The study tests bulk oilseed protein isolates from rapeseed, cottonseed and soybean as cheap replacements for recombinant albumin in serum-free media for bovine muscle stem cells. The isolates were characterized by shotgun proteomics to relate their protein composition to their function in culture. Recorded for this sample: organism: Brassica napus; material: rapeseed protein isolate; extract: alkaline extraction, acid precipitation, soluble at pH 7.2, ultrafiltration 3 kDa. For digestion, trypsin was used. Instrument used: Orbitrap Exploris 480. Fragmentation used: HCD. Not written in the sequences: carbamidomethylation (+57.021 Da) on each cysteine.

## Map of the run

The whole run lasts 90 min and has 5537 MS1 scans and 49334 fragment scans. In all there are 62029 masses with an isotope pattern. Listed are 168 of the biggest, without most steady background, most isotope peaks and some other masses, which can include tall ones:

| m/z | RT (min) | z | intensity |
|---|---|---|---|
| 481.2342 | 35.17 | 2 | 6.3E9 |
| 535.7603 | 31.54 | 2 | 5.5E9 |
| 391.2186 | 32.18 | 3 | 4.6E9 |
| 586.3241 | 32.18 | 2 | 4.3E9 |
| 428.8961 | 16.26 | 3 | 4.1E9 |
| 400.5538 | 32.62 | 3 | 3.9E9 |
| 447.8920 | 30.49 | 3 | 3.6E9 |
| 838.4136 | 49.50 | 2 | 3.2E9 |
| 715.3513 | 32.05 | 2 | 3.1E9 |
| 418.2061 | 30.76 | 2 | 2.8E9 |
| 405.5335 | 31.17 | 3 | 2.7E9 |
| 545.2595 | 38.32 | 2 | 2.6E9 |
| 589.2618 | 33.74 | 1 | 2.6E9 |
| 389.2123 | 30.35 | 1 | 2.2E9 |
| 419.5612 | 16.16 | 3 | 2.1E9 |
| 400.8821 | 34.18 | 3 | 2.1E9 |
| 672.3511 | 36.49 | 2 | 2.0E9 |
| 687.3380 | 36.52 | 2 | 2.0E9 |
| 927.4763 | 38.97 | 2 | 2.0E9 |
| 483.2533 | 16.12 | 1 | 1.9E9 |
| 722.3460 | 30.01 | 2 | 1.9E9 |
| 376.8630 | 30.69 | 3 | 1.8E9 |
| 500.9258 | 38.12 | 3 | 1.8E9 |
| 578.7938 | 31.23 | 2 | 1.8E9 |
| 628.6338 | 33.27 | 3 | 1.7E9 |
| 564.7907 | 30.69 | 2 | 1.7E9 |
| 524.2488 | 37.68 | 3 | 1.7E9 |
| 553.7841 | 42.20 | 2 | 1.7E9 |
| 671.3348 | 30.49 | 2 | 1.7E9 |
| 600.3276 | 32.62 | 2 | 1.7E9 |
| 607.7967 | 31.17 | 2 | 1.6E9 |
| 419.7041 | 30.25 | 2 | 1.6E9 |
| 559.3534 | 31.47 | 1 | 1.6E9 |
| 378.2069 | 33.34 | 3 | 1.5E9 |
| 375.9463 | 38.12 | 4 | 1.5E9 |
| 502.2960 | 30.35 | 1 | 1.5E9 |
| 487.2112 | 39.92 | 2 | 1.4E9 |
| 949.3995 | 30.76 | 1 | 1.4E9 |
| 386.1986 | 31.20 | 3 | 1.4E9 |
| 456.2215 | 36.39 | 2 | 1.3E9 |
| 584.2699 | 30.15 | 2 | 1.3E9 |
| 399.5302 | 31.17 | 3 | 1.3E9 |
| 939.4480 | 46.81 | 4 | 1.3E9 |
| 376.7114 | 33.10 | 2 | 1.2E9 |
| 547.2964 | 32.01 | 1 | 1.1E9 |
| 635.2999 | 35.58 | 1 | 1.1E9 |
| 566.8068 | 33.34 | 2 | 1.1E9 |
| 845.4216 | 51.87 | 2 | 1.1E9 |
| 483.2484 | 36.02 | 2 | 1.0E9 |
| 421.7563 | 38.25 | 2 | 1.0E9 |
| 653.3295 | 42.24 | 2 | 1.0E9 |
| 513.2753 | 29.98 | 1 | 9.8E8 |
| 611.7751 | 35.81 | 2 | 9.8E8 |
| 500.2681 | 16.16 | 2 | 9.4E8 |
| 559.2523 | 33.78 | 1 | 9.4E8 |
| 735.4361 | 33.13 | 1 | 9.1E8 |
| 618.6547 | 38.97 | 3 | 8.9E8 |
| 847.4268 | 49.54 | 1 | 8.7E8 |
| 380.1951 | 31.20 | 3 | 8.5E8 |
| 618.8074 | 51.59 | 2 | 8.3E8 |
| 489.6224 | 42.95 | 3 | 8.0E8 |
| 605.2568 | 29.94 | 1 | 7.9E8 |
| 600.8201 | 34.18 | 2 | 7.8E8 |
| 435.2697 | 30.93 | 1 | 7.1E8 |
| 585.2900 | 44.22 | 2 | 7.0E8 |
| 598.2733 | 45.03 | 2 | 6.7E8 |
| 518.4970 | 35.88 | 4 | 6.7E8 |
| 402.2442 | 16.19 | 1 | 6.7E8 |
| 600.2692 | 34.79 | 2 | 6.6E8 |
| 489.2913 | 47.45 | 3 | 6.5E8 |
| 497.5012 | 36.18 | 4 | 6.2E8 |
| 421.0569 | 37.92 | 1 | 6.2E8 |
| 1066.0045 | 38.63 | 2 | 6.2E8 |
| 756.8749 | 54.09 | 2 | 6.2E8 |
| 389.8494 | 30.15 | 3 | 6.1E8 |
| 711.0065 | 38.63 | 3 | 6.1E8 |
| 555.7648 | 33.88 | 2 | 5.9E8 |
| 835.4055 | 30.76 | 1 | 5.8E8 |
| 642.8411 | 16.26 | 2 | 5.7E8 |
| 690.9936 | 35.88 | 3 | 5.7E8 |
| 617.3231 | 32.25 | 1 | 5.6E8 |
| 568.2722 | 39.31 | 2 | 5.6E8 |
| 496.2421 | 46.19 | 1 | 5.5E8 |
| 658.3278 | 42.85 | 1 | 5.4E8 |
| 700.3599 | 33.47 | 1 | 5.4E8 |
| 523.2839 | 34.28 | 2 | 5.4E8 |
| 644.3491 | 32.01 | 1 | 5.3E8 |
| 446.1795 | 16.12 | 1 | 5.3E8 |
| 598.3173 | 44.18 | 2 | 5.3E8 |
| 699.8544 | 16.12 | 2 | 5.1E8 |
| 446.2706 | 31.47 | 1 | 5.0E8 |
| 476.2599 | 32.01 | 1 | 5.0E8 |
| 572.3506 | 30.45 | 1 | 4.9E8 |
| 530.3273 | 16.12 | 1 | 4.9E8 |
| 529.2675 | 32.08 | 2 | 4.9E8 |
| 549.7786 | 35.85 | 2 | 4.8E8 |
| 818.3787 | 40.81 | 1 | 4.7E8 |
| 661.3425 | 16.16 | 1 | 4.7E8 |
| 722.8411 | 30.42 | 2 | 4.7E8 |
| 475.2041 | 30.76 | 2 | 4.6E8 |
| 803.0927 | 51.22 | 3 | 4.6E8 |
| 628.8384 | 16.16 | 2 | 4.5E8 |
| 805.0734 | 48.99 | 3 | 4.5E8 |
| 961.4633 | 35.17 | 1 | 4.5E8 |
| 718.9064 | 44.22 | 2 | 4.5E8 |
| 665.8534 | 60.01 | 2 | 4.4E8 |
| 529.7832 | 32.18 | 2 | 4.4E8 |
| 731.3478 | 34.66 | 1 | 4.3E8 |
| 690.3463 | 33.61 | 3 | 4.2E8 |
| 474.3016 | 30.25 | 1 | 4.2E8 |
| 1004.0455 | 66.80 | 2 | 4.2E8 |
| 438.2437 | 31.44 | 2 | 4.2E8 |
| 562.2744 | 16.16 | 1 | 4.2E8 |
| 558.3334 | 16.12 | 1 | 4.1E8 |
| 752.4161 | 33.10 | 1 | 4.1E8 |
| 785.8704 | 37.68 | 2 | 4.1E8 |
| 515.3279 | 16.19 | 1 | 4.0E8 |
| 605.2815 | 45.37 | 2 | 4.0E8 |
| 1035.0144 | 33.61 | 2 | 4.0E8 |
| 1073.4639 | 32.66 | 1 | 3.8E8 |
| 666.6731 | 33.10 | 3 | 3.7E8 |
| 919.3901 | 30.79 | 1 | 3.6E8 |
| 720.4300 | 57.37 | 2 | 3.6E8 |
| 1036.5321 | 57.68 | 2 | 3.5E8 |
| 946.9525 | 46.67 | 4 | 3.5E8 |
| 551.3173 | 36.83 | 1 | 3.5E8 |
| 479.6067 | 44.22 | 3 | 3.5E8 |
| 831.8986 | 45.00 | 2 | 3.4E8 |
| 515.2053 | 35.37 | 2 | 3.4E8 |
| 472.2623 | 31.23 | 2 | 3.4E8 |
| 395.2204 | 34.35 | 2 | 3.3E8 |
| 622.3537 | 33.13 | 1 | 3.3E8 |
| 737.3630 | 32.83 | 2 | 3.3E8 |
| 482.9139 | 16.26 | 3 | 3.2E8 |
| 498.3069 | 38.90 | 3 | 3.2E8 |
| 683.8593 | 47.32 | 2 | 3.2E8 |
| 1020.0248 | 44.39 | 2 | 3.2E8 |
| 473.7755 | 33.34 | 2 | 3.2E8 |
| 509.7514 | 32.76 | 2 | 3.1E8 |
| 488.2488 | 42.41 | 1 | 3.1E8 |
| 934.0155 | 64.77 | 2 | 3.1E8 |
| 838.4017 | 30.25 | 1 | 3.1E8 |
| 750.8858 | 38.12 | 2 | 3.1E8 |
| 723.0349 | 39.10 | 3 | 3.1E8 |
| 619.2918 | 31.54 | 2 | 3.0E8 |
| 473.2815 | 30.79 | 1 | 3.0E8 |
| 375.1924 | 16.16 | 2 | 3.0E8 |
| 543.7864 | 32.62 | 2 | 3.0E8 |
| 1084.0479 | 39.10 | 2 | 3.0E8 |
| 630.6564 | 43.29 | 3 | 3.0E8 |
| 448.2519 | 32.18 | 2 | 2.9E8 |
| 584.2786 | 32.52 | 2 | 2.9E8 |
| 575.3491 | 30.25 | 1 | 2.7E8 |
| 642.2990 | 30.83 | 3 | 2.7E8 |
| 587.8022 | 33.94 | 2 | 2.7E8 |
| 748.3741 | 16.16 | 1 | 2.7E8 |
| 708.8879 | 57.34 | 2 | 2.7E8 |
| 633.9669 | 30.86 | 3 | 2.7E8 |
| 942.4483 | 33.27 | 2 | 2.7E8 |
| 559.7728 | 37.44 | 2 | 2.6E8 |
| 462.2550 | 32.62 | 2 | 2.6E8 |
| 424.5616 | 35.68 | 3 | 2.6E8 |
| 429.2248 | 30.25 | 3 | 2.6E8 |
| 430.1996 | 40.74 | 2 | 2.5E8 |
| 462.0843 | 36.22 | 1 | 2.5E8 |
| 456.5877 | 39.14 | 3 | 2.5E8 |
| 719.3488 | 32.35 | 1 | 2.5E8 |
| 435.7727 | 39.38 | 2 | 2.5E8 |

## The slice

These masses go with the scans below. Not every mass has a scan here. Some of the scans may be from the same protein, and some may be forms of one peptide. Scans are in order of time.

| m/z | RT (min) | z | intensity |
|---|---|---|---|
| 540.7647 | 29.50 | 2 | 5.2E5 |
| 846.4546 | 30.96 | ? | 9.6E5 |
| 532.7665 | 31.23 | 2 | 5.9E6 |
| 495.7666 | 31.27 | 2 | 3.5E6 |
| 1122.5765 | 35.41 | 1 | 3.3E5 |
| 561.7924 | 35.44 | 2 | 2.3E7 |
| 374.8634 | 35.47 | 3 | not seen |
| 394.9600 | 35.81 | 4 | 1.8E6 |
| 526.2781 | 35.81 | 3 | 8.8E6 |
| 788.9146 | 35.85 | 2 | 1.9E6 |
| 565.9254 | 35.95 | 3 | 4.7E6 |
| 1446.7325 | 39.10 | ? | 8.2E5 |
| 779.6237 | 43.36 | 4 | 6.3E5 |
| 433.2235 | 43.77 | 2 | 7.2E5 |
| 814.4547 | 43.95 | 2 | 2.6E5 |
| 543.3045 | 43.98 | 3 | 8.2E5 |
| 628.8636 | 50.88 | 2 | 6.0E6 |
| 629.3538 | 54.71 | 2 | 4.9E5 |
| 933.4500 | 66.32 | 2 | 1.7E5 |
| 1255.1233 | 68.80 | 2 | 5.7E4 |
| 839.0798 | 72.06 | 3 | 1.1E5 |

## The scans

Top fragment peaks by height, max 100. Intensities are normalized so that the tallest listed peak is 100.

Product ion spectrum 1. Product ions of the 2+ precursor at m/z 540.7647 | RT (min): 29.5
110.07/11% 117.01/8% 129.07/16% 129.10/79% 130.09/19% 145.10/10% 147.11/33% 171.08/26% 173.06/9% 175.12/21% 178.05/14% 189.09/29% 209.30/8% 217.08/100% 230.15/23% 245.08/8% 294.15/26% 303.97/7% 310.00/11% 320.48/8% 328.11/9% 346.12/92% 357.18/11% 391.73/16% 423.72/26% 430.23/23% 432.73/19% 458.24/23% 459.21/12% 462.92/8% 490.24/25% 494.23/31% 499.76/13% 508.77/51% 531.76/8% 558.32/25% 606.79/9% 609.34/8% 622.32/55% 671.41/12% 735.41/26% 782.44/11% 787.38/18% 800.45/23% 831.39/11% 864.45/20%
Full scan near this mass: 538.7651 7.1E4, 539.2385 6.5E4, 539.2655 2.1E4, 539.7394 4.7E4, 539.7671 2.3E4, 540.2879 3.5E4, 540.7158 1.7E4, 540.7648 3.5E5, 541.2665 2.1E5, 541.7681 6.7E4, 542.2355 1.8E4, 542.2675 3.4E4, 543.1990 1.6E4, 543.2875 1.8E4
Fragment assignments: 147.11 = y1; 294.15 = y2; 494.23 = y4; 622.32 = y5; 735.41 = y6; 864.45 = y7; 432.73 = y7++; 490.24 = y8++; 217.08 = b2; 346.12 = b3; 459.21 = b4; 787.38 = b7; 129.10 = y1-H2O; 130.09 = y1-NH3; 230.15 = y2-CH4SO; 430.23 = y4-CH4SO; 558.32 = y5-CH4SO; 671.41 = y6-CH4SO; 800.45 = y7-CH4SO; 423.72 = y7-H2O++; 458.24 = y8-CH4SO++; 328.11 = b3-H2O; 189.09 = a2; 508.77 = precursor-CH4SO++; 531.76 = precursor-H2O++; 245.08 = internal-DE
Candidates:
  TDEIKAEM(+15.99)K - 99%
From: hypothetical protein (DARMORV10_C01P20640.1, A0A816RB81)

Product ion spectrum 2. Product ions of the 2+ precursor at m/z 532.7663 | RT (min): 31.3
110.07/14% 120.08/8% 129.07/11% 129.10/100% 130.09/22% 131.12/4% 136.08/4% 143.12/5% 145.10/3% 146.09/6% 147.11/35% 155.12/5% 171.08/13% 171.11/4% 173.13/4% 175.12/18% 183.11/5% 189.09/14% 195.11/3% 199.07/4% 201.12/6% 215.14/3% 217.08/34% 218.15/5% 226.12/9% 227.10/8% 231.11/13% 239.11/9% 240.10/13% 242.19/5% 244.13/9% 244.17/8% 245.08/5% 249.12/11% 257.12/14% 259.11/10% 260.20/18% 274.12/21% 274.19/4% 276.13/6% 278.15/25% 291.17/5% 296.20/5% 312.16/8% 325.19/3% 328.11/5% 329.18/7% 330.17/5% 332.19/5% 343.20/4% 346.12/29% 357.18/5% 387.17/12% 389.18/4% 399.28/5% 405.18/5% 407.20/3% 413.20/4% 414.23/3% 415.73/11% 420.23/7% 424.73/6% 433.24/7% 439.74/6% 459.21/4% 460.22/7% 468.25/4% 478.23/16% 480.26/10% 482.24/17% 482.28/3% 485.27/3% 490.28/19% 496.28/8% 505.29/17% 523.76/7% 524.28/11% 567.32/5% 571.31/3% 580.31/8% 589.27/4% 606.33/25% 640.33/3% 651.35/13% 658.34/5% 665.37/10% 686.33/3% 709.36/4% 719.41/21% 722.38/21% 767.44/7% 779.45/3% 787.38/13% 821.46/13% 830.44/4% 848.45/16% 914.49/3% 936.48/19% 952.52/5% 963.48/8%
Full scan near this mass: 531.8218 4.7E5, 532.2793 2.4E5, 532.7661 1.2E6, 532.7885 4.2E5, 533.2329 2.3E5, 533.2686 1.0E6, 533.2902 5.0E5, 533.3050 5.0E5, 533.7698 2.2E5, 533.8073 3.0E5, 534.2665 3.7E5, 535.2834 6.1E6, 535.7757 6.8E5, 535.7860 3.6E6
Relative to scan 1, the neutral mass is about 16.00 Da lighter. Recurring here: that scan's b2, b3, b4, b7 and y1. Shifted by that mass: that scan's y2 to 278.15, y4 to 478.23, y5 to 606.33, y6 to 719.41, y7 to 848.45.
Fragment assignments: 147.11 = y1; 278.15 = y2; 407.20 = y3; 478.23 = y4; 606.33 = y5; 719.41 = y6; 848.45 = y7; 424.73 = y7++; 963.48 = y8; 482.24 = y8++; 217.08 = b2; 346.12 = b3; 459.21 = b4; 658.34 = b6; 787.38 = b7; 129.10 = y1-H2O; 130.09 = y1-NH3; 389.18 = y3-H2O; 460.22 = y4-H2O; 830.44 = y7-H2O; 415.73 = y7-H2O++; 199.07 = b2-H2O; 328.11 = b3-H2O; 640.33 = b6-H2O; 189.09 = a2; 523.76 = precursor-H2O++; 329.18 = internal-KAE
Candidates:
  TDEIKAEMK - 99%
From: hypothetical protein (DARMORV10_C01P20640.1, A0A816RB81)

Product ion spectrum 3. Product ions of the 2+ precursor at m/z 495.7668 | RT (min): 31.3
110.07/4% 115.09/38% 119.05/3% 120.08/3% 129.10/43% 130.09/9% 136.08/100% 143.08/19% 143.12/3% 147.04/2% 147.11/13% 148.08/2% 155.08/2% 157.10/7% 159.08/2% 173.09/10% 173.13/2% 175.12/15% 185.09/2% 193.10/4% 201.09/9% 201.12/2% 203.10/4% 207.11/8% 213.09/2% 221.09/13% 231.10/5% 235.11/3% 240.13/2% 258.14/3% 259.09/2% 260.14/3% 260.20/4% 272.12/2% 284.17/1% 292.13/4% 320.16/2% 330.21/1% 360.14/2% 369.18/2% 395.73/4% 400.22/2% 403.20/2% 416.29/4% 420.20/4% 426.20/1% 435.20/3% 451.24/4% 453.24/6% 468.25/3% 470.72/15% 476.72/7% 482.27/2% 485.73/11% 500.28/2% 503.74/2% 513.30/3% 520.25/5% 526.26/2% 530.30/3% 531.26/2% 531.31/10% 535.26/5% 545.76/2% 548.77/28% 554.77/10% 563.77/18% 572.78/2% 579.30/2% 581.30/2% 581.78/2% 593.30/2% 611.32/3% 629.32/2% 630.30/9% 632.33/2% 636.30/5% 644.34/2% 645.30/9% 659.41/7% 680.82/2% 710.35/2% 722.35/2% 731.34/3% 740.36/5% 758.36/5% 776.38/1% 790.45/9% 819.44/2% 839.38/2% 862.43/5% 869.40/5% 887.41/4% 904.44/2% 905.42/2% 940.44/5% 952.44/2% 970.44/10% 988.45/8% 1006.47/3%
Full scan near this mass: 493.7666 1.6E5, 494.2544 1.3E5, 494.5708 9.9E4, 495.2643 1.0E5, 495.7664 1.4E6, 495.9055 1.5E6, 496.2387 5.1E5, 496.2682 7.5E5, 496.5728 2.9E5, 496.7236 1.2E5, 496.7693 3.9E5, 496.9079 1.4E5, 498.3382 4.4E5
Fragment assignments: 147.11 = y1; 260.20 = y2; 416.29 = y4; 531.31 = y5; 659.41 = y6; 330.21 = y6++; 790.45 = y7; 395.73 = y7++; 201.09 = b2; 731.34 = b7; 129.10 = y1-H2O; 130.09 = y1-NH3; 451.24 = y8-H2O++; 173.09 = a2
Candidates:
  AEMKN(+0.98)GVLK - 85%
From: hypothetical protein (DARMORV10_C01P20640.1, A0A816RB81)

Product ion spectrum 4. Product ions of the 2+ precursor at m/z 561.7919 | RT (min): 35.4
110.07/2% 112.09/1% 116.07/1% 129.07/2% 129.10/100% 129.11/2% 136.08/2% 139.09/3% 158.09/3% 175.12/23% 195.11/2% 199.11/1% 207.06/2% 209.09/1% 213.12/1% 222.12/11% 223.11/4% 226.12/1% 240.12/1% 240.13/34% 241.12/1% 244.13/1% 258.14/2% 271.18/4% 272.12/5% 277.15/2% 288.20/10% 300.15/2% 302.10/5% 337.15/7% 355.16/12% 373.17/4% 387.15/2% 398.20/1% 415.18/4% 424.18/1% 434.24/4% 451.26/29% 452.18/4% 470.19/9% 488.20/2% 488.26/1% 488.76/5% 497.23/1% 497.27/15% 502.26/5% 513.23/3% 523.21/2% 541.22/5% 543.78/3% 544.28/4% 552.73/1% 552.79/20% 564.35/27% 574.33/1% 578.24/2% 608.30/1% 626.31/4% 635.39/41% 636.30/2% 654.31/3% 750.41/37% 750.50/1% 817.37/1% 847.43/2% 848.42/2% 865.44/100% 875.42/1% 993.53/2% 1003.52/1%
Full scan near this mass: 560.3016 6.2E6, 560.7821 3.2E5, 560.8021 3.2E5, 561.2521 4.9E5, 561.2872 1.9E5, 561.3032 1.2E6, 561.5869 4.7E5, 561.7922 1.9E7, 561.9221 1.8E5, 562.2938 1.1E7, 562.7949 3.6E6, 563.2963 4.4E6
Fragment assignments: 175.12 = y1; 288.20 = y2; 451.26 = y3; 564.35 = y4; 635.39 = y5; 750.41 = y6; 865.44 = y7; 993.53 = y8; 497.27 = y8++; 258.14 = b2; 373.17 = b3; 488.20 = b4; 158.09 = y1-NH3; 271.18 = y2-NH3; 434.24 = y3-NH3; 847.43 = y7-H2O; 848.42 = y7-NH3; 488.26 = y8-H2O++; 488.76 = y8-NH3++; 240.13 = b2-H2O; 241.12 = b2-NH3; 355.16 = b3-H2O; 470.19 = b4-H2O; 541.22 = b5-H2O; 654.31 = b6-H2O; 817.37 = b7-H2O; 552.79 = precursor-H2O++; 244.13 = internal-KD; 277.15 = internal-LY; 300.15 = internal-DAL; 302.10 = internal-DDA; 415.18 = internal-DDAL; 112.09 = imm. R-NH3; 136.08 = imm. Y
Candidates:
  EKDDALYLR - 99%
From: hypothetical protein (DARMORV10_C01P20640.1, A0A816RB81)

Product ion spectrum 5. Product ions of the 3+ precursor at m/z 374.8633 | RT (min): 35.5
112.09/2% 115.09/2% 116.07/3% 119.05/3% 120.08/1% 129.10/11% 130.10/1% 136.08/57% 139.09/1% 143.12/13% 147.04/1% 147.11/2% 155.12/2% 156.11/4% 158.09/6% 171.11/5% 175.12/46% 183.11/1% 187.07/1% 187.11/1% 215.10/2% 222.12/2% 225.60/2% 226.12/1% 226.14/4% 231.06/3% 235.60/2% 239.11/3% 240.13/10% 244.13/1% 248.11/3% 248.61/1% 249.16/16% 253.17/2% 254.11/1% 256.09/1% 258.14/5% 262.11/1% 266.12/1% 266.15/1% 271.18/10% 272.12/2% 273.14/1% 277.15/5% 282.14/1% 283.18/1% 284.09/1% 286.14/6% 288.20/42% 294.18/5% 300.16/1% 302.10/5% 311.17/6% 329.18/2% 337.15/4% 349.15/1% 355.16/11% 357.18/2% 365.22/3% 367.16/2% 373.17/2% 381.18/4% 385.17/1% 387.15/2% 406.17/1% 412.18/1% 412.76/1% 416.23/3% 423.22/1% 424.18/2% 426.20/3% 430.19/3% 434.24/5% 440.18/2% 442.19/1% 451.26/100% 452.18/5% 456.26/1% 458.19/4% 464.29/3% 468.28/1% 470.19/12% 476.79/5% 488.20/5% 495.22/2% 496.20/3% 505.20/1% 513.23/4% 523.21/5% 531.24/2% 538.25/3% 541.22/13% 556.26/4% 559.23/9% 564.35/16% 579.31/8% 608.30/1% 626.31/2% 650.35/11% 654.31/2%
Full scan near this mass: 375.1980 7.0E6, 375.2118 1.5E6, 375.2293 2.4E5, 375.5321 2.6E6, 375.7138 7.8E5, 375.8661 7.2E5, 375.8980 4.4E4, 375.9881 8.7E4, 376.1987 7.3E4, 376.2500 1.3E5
The same neutral mass as scan 4, at another charge and at about the same time. Shared peaks include that scan's b2, b3, b4, y1, y2, y3 and y4.
Fragment assignments: 175.12 = y1; 288.20 = y2; 451.26 = y3; 226.14 = y3++; 564.35 = y4; 258.14 = b2; 373.17 = b3; 488.20 = b4; 559.23 = b5; 158.09 = y1-NH3; 271.18 = y2-NH3; 434.24 = y3-NH3; 240.13 = b2-H2O; 355.16 = b3-H2O; 470.19 = b4-H2O; 235.60 = b4-H2O++; 541.22 = b5-H2O; 654.31 = b6-H2O; 531.24 = a5; 187.07 = internal-DA; 231.06 = internal-DD; 244.13 = internal-KD; 249.16 = internal-LY-CO; 277.15 = internal-LY; 300.16 = internal-DAL; 302.10 = internal-DDA; 430.19 = internal-KDDA; 112.09 = imm. R-NH3; 136.08 = imm. Y
Candidates:
  EKDDALYLR - 99%
From: hypothetical protein (DARMORV10_C01P20640.1, A0A816RB81)

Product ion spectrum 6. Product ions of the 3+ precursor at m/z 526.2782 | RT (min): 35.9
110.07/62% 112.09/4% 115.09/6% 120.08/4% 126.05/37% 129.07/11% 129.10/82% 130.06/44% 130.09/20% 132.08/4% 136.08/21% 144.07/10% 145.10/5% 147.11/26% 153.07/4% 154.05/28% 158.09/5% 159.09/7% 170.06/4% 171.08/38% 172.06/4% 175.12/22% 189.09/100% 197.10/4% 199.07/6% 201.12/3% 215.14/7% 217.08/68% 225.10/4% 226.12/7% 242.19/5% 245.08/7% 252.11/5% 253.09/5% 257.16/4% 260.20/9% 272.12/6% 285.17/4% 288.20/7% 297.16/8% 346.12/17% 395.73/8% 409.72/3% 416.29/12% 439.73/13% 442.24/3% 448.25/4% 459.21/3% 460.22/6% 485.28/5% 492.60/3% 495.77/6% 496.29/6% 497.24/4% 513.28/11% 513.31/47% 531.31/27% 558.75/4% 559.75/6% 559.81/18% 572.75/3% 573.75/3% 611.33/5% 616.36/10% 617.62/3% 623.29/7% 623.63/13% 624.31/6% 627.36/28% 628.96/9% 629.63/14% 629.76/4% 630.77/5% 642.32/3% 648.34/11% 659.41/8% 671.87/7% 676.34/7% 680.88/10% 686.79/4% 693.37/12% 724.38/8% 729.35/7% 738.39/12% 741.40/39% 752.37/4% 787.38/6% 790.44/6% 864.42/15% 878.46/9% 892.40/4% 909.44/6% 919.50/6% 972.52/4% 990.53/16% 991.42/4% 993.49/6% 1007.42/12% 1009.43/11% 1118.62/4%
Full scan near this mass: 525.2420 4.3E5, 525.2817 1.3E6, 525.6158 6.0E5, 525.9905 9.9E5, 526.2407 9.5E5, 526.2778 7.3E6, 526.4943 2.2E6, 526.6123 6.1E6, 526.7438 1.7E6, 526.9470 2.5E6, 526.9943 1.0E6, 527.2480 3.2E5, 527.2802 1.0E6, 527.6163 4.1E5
Relative to scan 3, the neutral mass is about 586.29 Da heavier. The peaks in common include that scan's y1, y2, y4, y5, y6, y7 and y7++. Moved by the same mass: scan 3's b2 to 787.38 (b7 here).
Fragment assignments: 147.11 = y1; 260.20 = y2; 416.29 = y4; 531.31 = y5; 659.41 = y6; 790.44 = y7; 395.73 = y7++; 990.53 = y9; 495.77 = y9++; 1118.62 = y10; 559.81 = y10++; 616.36 = y11++; 680.88 = y12++; 738.39 = y13++; 492.60 = y13+++; 217.08 = b2; 346.12 = b3; 459.21 = b4; 787.38 = b7; 129.10 = y1-H2O; 130.09 = y1-NH3; 242.19 = y2-H2O; 972.52 = y9-H2O; 671.87 = y12-H2O++; 199.07 = b2-H2O; 189.09 = a2; 272.12 = internal-N(+0.98)GV; 460.22 = internal-KAEM
Candidates:
  TDEIKAEMKN(+0.98)GVLK - 99%
From: hypothetical protein (DARMORV10_C01P20640.1, A0A816RB81)

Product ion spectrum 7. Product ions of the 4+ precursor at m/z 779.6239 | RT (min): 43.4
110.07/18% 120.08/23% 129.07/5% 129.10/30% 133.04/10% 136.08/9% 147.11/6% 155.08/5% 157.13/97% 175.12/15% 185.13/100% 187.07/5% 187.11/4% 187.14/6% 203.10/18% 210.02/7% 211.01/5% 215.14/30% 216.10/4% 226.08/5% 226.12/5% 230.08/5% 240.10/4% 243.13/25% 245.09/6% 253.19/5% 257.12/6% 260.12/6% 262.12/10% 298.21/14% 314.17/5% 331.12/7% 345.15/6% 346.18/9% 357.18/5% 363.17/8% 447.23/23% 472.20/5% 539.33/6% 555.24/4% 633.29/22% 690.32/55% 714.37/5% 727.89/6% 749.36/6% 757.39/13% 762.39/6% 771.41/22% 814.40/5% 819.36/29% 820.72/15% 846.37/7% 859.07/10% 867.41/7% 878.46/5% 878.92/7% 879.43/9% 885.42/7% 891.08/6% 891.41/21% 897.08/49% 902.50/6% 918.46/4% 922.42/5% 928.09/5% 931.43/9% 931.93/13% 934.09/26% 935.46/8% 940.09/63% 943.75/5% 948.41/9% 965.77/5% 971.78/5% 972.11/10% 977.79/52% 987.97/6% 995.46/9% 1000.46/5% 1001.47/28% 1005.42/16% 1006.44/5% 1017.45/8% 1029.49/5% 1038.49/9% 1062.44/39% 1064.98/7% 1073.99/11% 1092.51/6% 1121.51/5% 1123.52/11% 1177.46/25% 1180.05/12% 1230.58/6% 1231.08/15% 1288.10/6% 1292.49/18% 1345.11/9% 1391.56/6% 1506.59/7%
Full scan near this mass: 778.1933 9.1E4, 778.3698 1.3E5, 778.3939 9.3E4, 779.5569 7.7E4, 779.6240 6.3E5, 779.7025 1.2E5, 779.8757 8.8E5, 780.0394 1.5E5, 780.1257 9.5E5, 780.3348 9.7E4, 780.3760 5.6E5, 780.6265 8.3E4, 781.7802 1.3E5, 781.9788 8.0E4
Fragment assignments: 175.12 = y1; 346.18 = y3; 447.23 = y4; 633.29 = y6; 690.32 = y7; 819.36 = y8; 948.41 = y9; 1005.42 = y10; 1062.44 = y11; 1177.46 = y12; 1292.49 = y13; 1391.56 = y14; 1506.59 = y15; 846.37 = y17++; 1017.45 = y20++; 1073.99 = y21++; 1123.52 = y22++; 749.36 = y22+++; 1180.05 = y23++; 1230.58 = y24++; 820.72 = y24+++; 1288.10 = y25++; 859.07 = y25+++; 1345.11 = y26++; 897.08 = y26+++; 940.09 = y27+++; 977.79 = y28+++; 1001.47 = y29+++; 185.13 = b2; 298.21 = b3; 1064.98 = y21-H2O++; 157.13 = a2; 187.07 = internal-GE; 187.14 = internal-TL-CO; 215.14 = internal-TL; 230.08 = internal-ND; 243.13 = internal-LE; 314.17 = internal-ALE; 331.12 = internal-NDT; 357.18 = internal-LEN; 472.20 = internal-LEND; 1231.08 = y24++ iso1
Candidates:
  LALENDTLVIRGEGKDVDDGGEEGGETGNR - 99%
From: hypothetical protein (DARMORV10_C01P20640.1, A0A816RB81)

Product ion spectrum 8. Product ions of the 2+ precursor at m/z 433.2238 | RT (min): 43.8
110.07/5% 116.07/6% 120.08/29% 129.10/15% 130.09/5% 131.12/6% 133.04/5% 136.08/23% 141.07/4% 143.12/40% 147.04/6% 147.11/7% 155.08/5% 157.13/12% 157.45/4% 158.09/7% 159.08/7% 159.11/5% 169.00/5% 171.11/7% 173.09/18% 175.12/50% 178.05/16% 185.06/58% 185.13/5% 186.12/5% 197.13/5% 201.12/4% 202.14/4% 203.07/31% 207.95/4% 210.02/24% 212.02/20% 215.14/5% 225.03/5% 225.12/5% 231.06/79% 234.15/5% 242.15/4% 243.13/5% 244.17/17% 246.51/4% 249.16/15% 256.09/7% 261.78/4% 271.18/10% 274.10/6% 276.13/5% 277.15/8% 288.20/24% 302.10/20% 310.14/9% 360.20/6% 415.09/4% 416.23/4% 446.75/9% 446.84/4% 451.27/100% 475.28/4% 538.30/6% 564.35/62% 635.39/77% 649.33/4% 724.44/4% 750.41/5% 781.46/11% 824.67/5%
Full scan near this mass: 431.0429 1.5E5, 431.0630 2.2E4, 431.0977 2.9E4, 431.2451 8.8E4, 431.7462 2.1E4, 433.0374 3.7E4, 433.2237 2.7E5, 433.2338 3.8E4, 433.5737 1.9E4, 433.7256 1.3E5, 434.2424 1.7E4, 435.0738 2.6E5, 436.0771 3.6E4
Relative to scan 5, the neutral mass is about 257.14 Da lighter. Recurring here: scan 5's y1, y2, y3 and y4. Shifted by that mass: that scan's b4 to 231.06 (b2 here), b5 to 302.10 (b3 here).
Fragment assignments: 175.12 = y1; 288.20 = y2; 451.27 = y3; 564.35 = y4; 635.39 = y5; 750.41 = y6; 231.06 = b2; 302.10 = b3; 158.09 = y1-NH3; 271.18 = y2-NH3; 203.07 = a2; 274.10 = a3; 157.13 = internal-AL-CO; 185.13 = internal-AL; 249.16 = internal-LY-CO; 277.15 = internal-LY; 136.08 = imm. Y
Candidates:
  DDALYLR - 99%
From: hypothetical protein (DARMORV10_C01P20640.1, A0A816RB81)

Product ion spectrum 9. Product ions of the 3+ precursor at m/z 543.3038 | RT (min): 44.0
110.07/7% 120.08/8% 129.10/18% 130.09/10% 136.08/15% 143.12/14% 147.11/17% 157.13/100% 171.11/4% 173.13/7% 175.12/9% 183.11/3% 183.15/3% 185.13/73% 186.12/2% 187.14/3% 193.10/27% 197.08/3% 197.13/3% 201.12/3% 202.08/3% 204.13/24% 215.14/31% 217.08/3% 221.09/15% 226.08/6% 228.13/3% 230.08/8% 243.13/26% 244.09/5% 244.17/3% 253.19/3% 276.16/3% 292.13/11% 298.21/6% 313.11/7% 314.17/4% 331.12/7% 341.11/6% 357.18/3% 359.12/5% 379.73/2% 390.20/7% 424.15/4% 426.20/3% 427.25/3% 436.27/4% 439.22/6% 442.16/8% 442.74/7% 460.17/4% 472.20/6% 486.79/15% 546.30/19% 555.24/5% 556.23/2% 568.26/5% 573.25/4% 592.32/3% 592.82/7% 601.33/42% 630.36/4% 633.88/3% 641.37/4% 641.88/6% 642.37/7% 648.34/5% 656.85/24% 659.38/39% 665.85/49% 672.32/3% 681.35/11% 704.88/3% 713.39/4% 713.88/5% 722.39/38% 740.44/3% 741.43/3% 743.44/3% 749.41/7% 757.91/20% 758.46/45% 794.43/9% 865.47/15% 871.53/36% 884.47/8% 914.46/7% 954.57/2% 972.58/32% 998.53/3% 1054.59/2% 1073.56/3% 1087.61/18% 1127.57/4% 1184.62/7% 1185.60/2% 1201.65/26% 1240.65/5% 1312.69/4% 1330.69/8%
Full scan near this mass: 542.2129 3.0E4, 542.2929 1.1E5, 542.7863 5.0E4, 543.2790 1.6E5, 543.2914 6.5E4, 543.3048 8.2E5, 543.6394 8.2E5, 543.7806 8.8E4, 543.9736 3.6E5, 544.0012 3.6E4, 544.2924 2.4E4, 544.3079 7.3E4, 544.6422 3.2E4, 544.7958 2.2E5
Compared with scan 7, this peptide measures about 1487.58 Da lighter. Recurring here: scan 7's b2 and b3. Shifted by that mass, divided by the ion's charge: that scan's y22++ to 379.73 (y7++ here), y23++ to 436.27 (y8++ here), y24++ to 486.79 (y9++ here), y26++ to 601.33 (y11++ here).
Fragment assignments: 147.11 = y1; 204.13 = y2; 390.20 = y4; 546.30 = y5; 659.38 = y6; 758.46 = y7; 379.73 = y7++; 871.53 = y8; 436.27 = y8++; 972.58 = y9; 486.79 = y9++; 1087.61 = y10; 1201.65 = y11; 601.33 = y11++; 1330.69 = y12; 665.85 = y12++; 722.39 = y13++; 757.91 = y14++; 185.13 = b2; 298.21 = b3; 427.25 = b4; 129.10 = y1-H2O; 130.09 = y1-NH3; 186.12 = y2-H2O; 641.37 = y6-H2O; 740.44 = y7-H2O; 954.57 = y9-H2O; 1184.62 = y11-NH3; 592.32 = y11-H2O++; 592.82 = y11-NH3++; 1312.69 = y12-H2O; 656.85 = y12-H2O++; 713.39 = y13-H2O++; 713.88 = y13-NH3++; 157.13 = a2; 187.14 = internal-TL-CO; 197.13 = internal-TL-H2O; 202.08 = internal-ND-CO; 215.14 = internal-TL; 217.08 = internal-DT; 226.08 = internal-EN-H2O; 230.08 = internal-ND; 243.13 = internal-LE; 244.09 = internal-EN; 313.11 = internal-NDT-H2O; 314.17 = internal-ALE; 331.12 = internal-NDT; 341.11 = internal-END-H2O; 357.18 = internal-LEN; 359.12 = internal-END; 460.17 = internal-ENDT; 472.20 = internal-LEND
Candidates:
  LALENDTLVIRGEGK - 99%
From: hypothetical protein (DARMORV10_C01P20640.1, A0A816RB81)

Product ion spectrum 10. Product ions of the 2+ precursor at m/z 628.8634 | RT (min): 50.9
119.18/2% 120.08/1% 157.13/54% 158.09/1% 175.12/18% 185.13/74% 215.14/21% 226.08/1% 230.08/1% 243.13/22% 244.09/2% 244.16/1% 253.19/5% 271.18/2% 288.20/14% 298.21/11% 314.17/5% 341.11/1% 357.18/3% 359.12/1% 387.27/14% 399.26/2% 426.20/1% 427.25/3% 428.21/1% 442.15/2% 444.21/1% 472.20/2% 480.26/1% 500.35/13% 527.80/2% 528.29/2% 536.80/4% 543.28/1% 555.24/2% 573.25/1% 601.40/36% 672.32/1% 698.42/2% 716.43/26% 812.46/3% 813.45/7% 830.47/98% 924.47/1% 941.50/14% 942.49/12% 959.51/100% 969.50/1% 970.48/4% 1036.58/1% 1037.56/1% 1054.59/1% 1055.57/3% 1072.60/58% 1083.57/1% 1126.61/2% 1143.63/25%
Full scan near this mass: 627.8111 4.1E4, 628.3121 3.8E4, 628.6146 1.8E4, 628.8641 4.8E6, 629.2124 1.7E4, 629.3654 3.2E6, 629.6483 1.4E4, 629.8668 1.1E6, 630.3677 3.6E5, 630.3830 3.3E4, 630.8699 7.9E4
Relative to scan 9, the neutral mass is about 371.18 Da lighter. Recurring here: that scan's b2, b3 and b4. Shifted by that mass: scan 9's y5 to 175.12 (y1 here), y6 to 288.20 (y2 here), y7 to 387.27 (y3 here), y8 to 500.35 (y4 here), y9 to 601.40 (y5 here).
Fragment assignments: 175.12 = y1; 288.20 = y2; 387.27 = y3; 500.35 = y4; 601.40 = y5; 716.43 = y6; 830.47 = y7; 959.51 = y8; 480.26 = y8++; 1072.60 = y9; 536.80 = y9++; 1143.63 = y10; 185.13 = b2; 298.21 = b3; 427.25 = b4; 158.09 = y1-NH3; 271.18 = y2-NH3; 698.42 = y6-H2O; 812.46 = y7-H2O; 813.45 = y7-NH3; 941.50 = y8-H2O; 942.49 = y8-NH3; 1054.59 = y9-H2O; 1055.57 = y9-NH3; 527.80 = y9-H2O++; 528.29 = y9-NH3++; 1126.61 = y10-NH3; 157.13 = a2; 399.26 = a4; 215.14 = internal-TL; 226.08 = internal-EN-H2O; 230.08 = internal-ND; 243.13 = internal-LE; 244.09 = internal-EN; 314.17 = internal-ALE; 341.11 = internal-END-H2O; 357.18 = internal-LEN; 359.12 = internal-END; 428.21 = internal-ALEN; 444.21 = internal-NDTL; 472.20 = internal-LEND
Candidates:
  LALENDTLVIR - 99%
From: hypothetical protein (DARMORV10_C01P20640.1, A0A816RB81)

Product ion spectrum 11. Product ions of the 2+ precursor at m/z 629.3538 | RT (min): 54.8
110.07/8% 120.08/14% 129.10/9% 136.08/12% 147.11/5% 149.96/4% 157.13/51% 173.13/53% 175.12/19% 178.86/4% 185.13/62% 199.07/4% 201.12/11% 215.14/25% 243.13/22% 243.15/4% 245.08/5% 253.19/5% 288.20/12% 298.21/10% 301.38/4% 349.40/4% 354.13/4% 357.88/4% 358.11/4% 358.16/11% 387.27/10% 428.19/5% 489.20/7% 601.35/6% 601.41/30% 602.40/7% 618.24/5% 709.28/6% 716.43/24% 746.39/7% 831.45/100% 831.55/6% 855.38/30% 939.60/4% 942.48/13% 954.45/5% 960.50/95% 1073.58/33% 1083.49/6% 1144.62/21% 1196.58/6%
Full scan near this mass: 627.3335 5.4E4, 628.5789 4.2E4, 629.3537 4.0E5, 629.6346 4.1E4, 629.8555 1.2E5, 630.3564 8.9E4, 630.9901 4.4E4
Relative to scan 10, this peptide measures about 0.98 Da heavier. The peaks in common include scan 10's b2, b3, y1, y2, y3 and y6. Moved by the same mass: scan 10's y7 to 831.45, y8 to 960.50, y9 to 1073.58, y10 to 1144.62.
Fragment assignments: 175.12 = y1; 288.20 = y2; 387.27 = y3; 716.43 = y6; 831.45 = y7; 960.50 = y8; 1073.58 = y9; 1144.62 = y10; 185.13 = b2; 298.21 = b3; 942.48 = y8-H2O; 157.13 = a2; 215.14 = internal-TL; 243.13 = internal-LE; 245.08 = internal-EN(+0.98); 358.16 = internal-LEN(+0.98)
Candidates:
  LALEN(+0.98)DTLVIR - 99%
From: hypothetical protein (DARMORV10_C01P20640.1, A0A816RB81)

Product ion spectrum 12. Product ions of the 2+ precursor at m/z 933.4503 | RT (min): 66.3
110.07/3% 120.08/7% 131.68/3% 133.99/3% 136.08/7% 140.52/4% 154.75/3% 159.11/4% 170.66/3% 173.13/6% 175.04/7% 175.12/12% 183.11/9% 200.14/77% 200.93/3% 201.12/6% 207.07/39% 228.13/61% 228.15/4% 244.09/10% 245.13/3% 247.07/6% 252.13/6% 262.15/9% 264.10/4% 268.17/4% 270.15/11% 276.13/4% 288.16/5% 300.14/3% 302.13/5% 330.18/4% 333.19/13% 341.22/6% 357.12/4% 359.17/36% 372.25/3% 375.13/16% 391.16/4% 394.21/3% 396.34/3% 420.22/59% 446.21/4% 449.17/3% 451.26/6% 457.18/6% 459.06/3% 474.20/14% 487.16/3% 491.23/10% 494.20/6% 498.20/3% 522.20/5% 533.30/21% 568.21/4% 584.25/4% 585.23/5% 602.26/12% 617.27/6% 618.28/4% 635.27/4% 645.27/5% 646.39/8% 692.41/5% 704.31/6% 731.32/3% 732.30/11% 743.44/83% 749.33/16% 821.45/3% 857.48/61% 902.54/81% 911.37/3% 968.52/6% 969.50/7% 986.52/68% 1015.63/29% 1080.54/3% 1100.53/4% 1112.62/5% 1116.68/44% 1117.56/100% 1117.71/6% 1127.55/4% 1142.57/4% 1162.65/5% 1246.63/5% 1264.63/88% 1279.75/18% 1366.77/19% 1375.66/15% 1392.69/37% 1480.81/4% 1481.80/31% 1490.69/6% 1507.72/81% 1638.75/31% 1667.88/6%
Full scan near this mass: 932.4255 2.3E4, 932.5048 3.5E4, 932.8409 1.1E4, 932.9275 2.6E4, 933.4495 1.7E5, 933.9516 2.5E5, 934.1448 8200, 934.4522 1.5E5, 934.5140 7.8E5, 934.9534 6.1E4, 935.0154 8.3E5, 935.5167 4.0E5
Fragment assignments: 175.12 = y1; 262.15 = y2; 333.19 = y3; 420.22 = y4; 533.30 = y5; 646.39 = y6; 743.44 = y7; 857.48 = y8; 986.52 = y9; 1117.56 = y10; 1264.63 = y11; 1392.69 = y12; 1507.72 = y13; 1638.75 = y14; 228.13 = b2; 359.17 = b3; 474.20 = b4; 602.26 = b5; 749.33 = b6; 968.52 = y9-H2O; 969.50 = y9-NH3; 1100.53 = y10-NH3; 1246.63 = y11-H2O; 1375.66 = y12-NH3; 1490.69 = y13-NH3; 457.18 = b4-NH3; 584.25 = b5-H2O; 585.23 = b5-NH3; 731.32 = b6-H2O; 732.30 = b6-NH3; 200.14 = a2; 446.21 = a4; 173.13 = internal-LS-CO; 183.11 = internal-LS-H2O; 201.12 = internal-LS; 244.09 = internal-DQ; 245.13 = internal-LM; 247.07 = internal-MD; 276.13 = internal-QF; 375.13 = internal-MDQ; 391.16 = internal-DQF; 522.20 = internal-MDQF; 120.08 = imm. F
Candidates:
  NLMDQFMENPLLSASR - 99%
From: hypothetical protein (DARMORV10_C01P20640.1, A0A816RB81)

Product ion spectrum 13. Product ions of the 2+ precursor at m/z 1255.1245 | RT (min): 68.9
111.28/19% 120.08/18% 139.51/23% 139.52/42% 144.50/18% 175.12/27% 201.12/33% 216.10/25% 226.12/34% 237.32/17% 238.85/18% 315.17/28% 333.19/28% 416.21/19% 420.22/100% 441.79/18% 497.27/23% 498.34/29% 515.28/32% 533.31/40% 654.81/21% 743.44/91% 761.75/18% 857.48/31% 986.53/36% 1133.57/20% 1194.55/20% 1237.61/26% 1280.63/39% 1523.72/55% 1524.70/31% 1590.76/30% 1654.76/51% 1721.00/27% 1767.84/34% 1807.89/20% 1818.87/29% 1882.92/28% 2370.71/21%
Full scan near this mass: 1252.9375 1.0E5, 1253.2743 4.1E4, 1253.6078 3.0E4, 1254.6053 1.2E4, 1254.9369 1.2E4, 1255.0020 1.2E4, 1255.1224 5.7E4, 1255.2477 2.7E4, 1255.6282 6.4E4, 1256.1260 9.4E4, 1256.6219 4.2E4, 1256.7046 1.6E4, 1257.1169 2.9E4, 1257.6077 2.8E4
Compared with scan 12, this peptide measures about 643.35 Da heavier. Recurring here: scan 12's y1, y3, y4, y5, y7 and y8.
Fragment assignments: 175.12 = y1; 333.19 = y3; 420.22 = y4; 533.31 = y5; 743.44 = y7; 857.48 = y8; 1133.57 = y10; 1280.63 = y11; 1654.76 = y14; 1767.84 = y15; 201.12 = b2; 416.21 = b4; 515.28 = b5; 986.53 = b9; 1523.72 = b13; 1590.76 = y14-CH4SO; 497.27 = b5-H2O; 216.10 = internal-SQ; 315.17 = internal-SQV; 120.08 = imm. F
Candidates:
  SISQVLNLMDQFM(+15.99)ENPLLSASR - 99%
From: hypothetical protein (DARMORV10_C01P20640.1, A0A816RB81)

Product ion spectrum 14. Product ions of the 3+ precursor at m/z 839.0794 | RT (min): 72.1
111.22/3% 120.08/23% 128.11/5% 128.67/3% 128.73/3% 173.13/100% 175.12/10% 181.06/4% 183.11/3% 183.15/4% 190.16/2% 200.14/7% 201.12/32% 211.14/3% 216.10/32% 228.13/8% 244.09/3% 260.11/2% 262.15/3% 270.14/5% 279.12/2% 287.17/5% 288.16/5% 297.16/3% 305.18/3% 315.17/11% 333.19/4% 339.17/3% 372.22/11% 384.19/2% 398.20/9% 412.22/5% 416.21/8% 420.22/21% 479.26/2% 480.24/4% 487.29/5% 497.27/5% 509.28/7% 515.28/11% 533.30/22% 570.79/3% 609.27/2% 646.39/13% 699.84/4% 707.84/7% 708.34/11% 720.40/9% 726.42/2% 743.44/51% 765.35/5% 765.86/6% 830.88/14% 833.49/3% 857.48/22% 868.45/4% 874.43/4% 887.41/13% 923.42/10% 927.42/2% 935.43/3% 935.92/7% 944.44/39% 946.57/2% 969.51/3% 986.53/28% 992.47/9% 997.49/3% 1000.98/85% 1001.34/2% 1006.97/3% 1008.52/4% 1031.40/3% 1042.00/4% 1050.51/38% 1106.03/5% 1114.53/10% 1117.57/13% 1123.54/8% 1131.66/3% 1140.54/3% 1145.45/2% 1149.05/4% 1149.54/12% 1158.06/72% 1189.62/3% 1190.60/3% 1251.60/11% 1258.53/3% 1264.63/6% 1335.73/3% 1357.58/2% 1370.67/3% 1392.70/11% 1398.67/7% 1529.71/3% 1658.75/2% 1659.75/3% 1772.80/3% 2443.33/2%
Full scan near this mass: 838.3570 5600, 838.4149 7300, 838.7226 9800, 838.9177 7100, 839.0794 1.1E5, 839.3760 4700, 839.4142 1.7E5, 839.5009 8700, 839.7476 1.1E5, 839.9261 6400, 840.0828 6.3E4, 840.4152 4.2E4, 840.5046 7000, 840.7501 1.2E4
Against scan 13, this peptide measures about 5.98 Da heavier. Recurring here: scan 13's b5, b9, y1, y3, y4, y5, y7 and y8. Moved by the same mass: scan 13's b13 to 1529.71.
Fragment assignments: 175.12 = y1; 262.15 = y2; 333.19 = y3; 420.22 = y4; 533.30 = y5; 646.39 = y6; 743.44 = y7; 372.22 = y7++; 857.48 = y8; 1117.57 = y10; 1264.63 = y11; 1392.70 = y12; 765.35 = y13++; 830.88 = y14++; 887.41 = y15++; 944.44 = y16++; 1000.98 = y17++; 1050.51 = y18++; 1114.53 = y19++; 1158.06 = y20++; 201.12 = b2; 288.16 = b3; 416.21 = b4; 515.28 = b5; 986.53 = b9; 1123.54 = b10; 1251.60 = b11; 1398.67 = b12; 1529.71 = b13; 1658.75 = b14; 1772.80 = b15; 726.42 = y7-NH3; 935.43 = y16-H2O++; 935.92 = y16-NH3++; 992.47 = y17-NH3++; 1042.00 = y18-NH3++; 1106.03 = y19-NH3++; 1149.05 = y20-H2O++; 1149.54 = y20-NH3++; 183.11 = b2-H2O; 270.14 = b3-H2O; 398.20 = b4-H2O; 497.27 = b5-H2O; 969.51 = b9-NH3; 173.13 = a2; 487.29 = a5; 1370.67 = a12; 183.15 = internal-PL-CO; 200.14 = internal-QV-CO; 211.14 = internal-PL; 216.10 = internal-SQ; 228.13 = internal-QV; 244.09 = internal-EN; 279.12 = internal-FM; 297.16 = internal-SQV-H2O; 315.17 = internal-SQV; 120.08 = imm. F; 765.86 = y13++ iso1; 1659.75 = b14 iso1
Candidates:
  SISQVLNLMDQFMENPLLSASR + a sodium ion in place of a proton (+21.982 Da) (site open) - 90%
From: hypothetical protein (DARMORV10_C01P20640.1, A0A816RB81)

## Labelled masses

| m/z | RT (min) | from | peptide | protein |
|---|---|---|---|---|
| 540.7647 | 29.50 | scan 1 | TDEIKAEM(+15.99)K | hypothetical protein (A0A816RB81) |
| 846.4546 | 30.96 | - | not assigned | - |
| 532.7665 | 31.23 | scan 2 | TDEIKAEMK | hypothetical protein (A0A816RB81) |
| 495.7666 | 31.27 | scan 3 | AEMKN(+0.98)GVLK | hypothetical protein (A0A816RB81) |
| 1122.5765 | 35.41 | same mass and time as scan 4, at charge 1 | EKDDALYLR | hypothetical protein (A0A816RB81) |
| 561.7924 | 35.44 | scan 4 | EKDDALYLR | hypothetical protein (A0A816RB81) |
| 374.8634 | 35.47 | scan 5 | EKDDALYLR | hypothetical protein (A0A816RB81) |
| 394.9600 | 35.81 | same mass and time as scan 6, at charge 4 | TDEIKAEMKN(+0.98)GVLK | hypothetical protein (A0A816RB81) |
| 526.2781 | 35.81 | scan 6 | TDEIKAEMKN(+0.98)GVLK | hypothetical protein (A0A816RB81) |
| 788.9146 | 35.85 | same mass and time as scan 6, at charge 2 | TDEIKAEMKN(+0.98)GVLK | hypothetical protein (A0A816RB81) |
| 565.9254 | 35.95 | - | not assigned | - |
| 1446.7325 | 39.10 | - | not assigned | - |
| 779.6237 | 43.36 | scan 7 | LALENDTLVIRGEGKDVDDGGEEGGETGNR | hypothetical protein (A0A816RB81) |
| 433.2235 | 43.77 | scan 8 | DDALYLR | hypothetical protein (A0A816RB81) |
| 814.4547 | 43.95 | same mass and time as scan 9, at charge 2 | LALENDTLVIRGEGK | hypothetical protein (A0A816RB81) |
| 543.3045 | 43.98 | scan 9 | LALENDTLVIRGEGK | hypothetical protein (A0A816RB81) |
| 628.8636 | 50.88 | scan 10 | LALENDTLVIR | hypothetical protein (A0A816RB81) |
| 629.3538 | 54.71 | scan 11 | LALEN(+0.98)DTLVIR | hypothetical protein (A0A816RB81) |
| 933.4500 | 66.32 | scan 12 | NLMDQFMENPLLSASR | hypothetical protein (A0A816RB81) |
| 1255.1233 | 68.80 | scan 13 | SISQVLNLMDQFM(+15.99)ENPLLSASR | hypothetical protein (A0A816RB81) |
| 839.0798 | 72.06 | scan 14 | SISQVLNLMDQFMENPLLSASR plus a sodium ion in place of a proton (+21.982 Da), site not determined | hypothetical protein (A0A816RB81) |

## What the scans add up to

- Scans 1, 2, 3, 4, 5, 6, 7, 8, 9, 10, 11, 12, 13 and 14: 10 peptides of hypothetical protein (DARMORV10_C01P20640.1, A0A816RB81). These scans cover residues 79-100, 115-123, 136-165 and 180-193 of its 213 residues.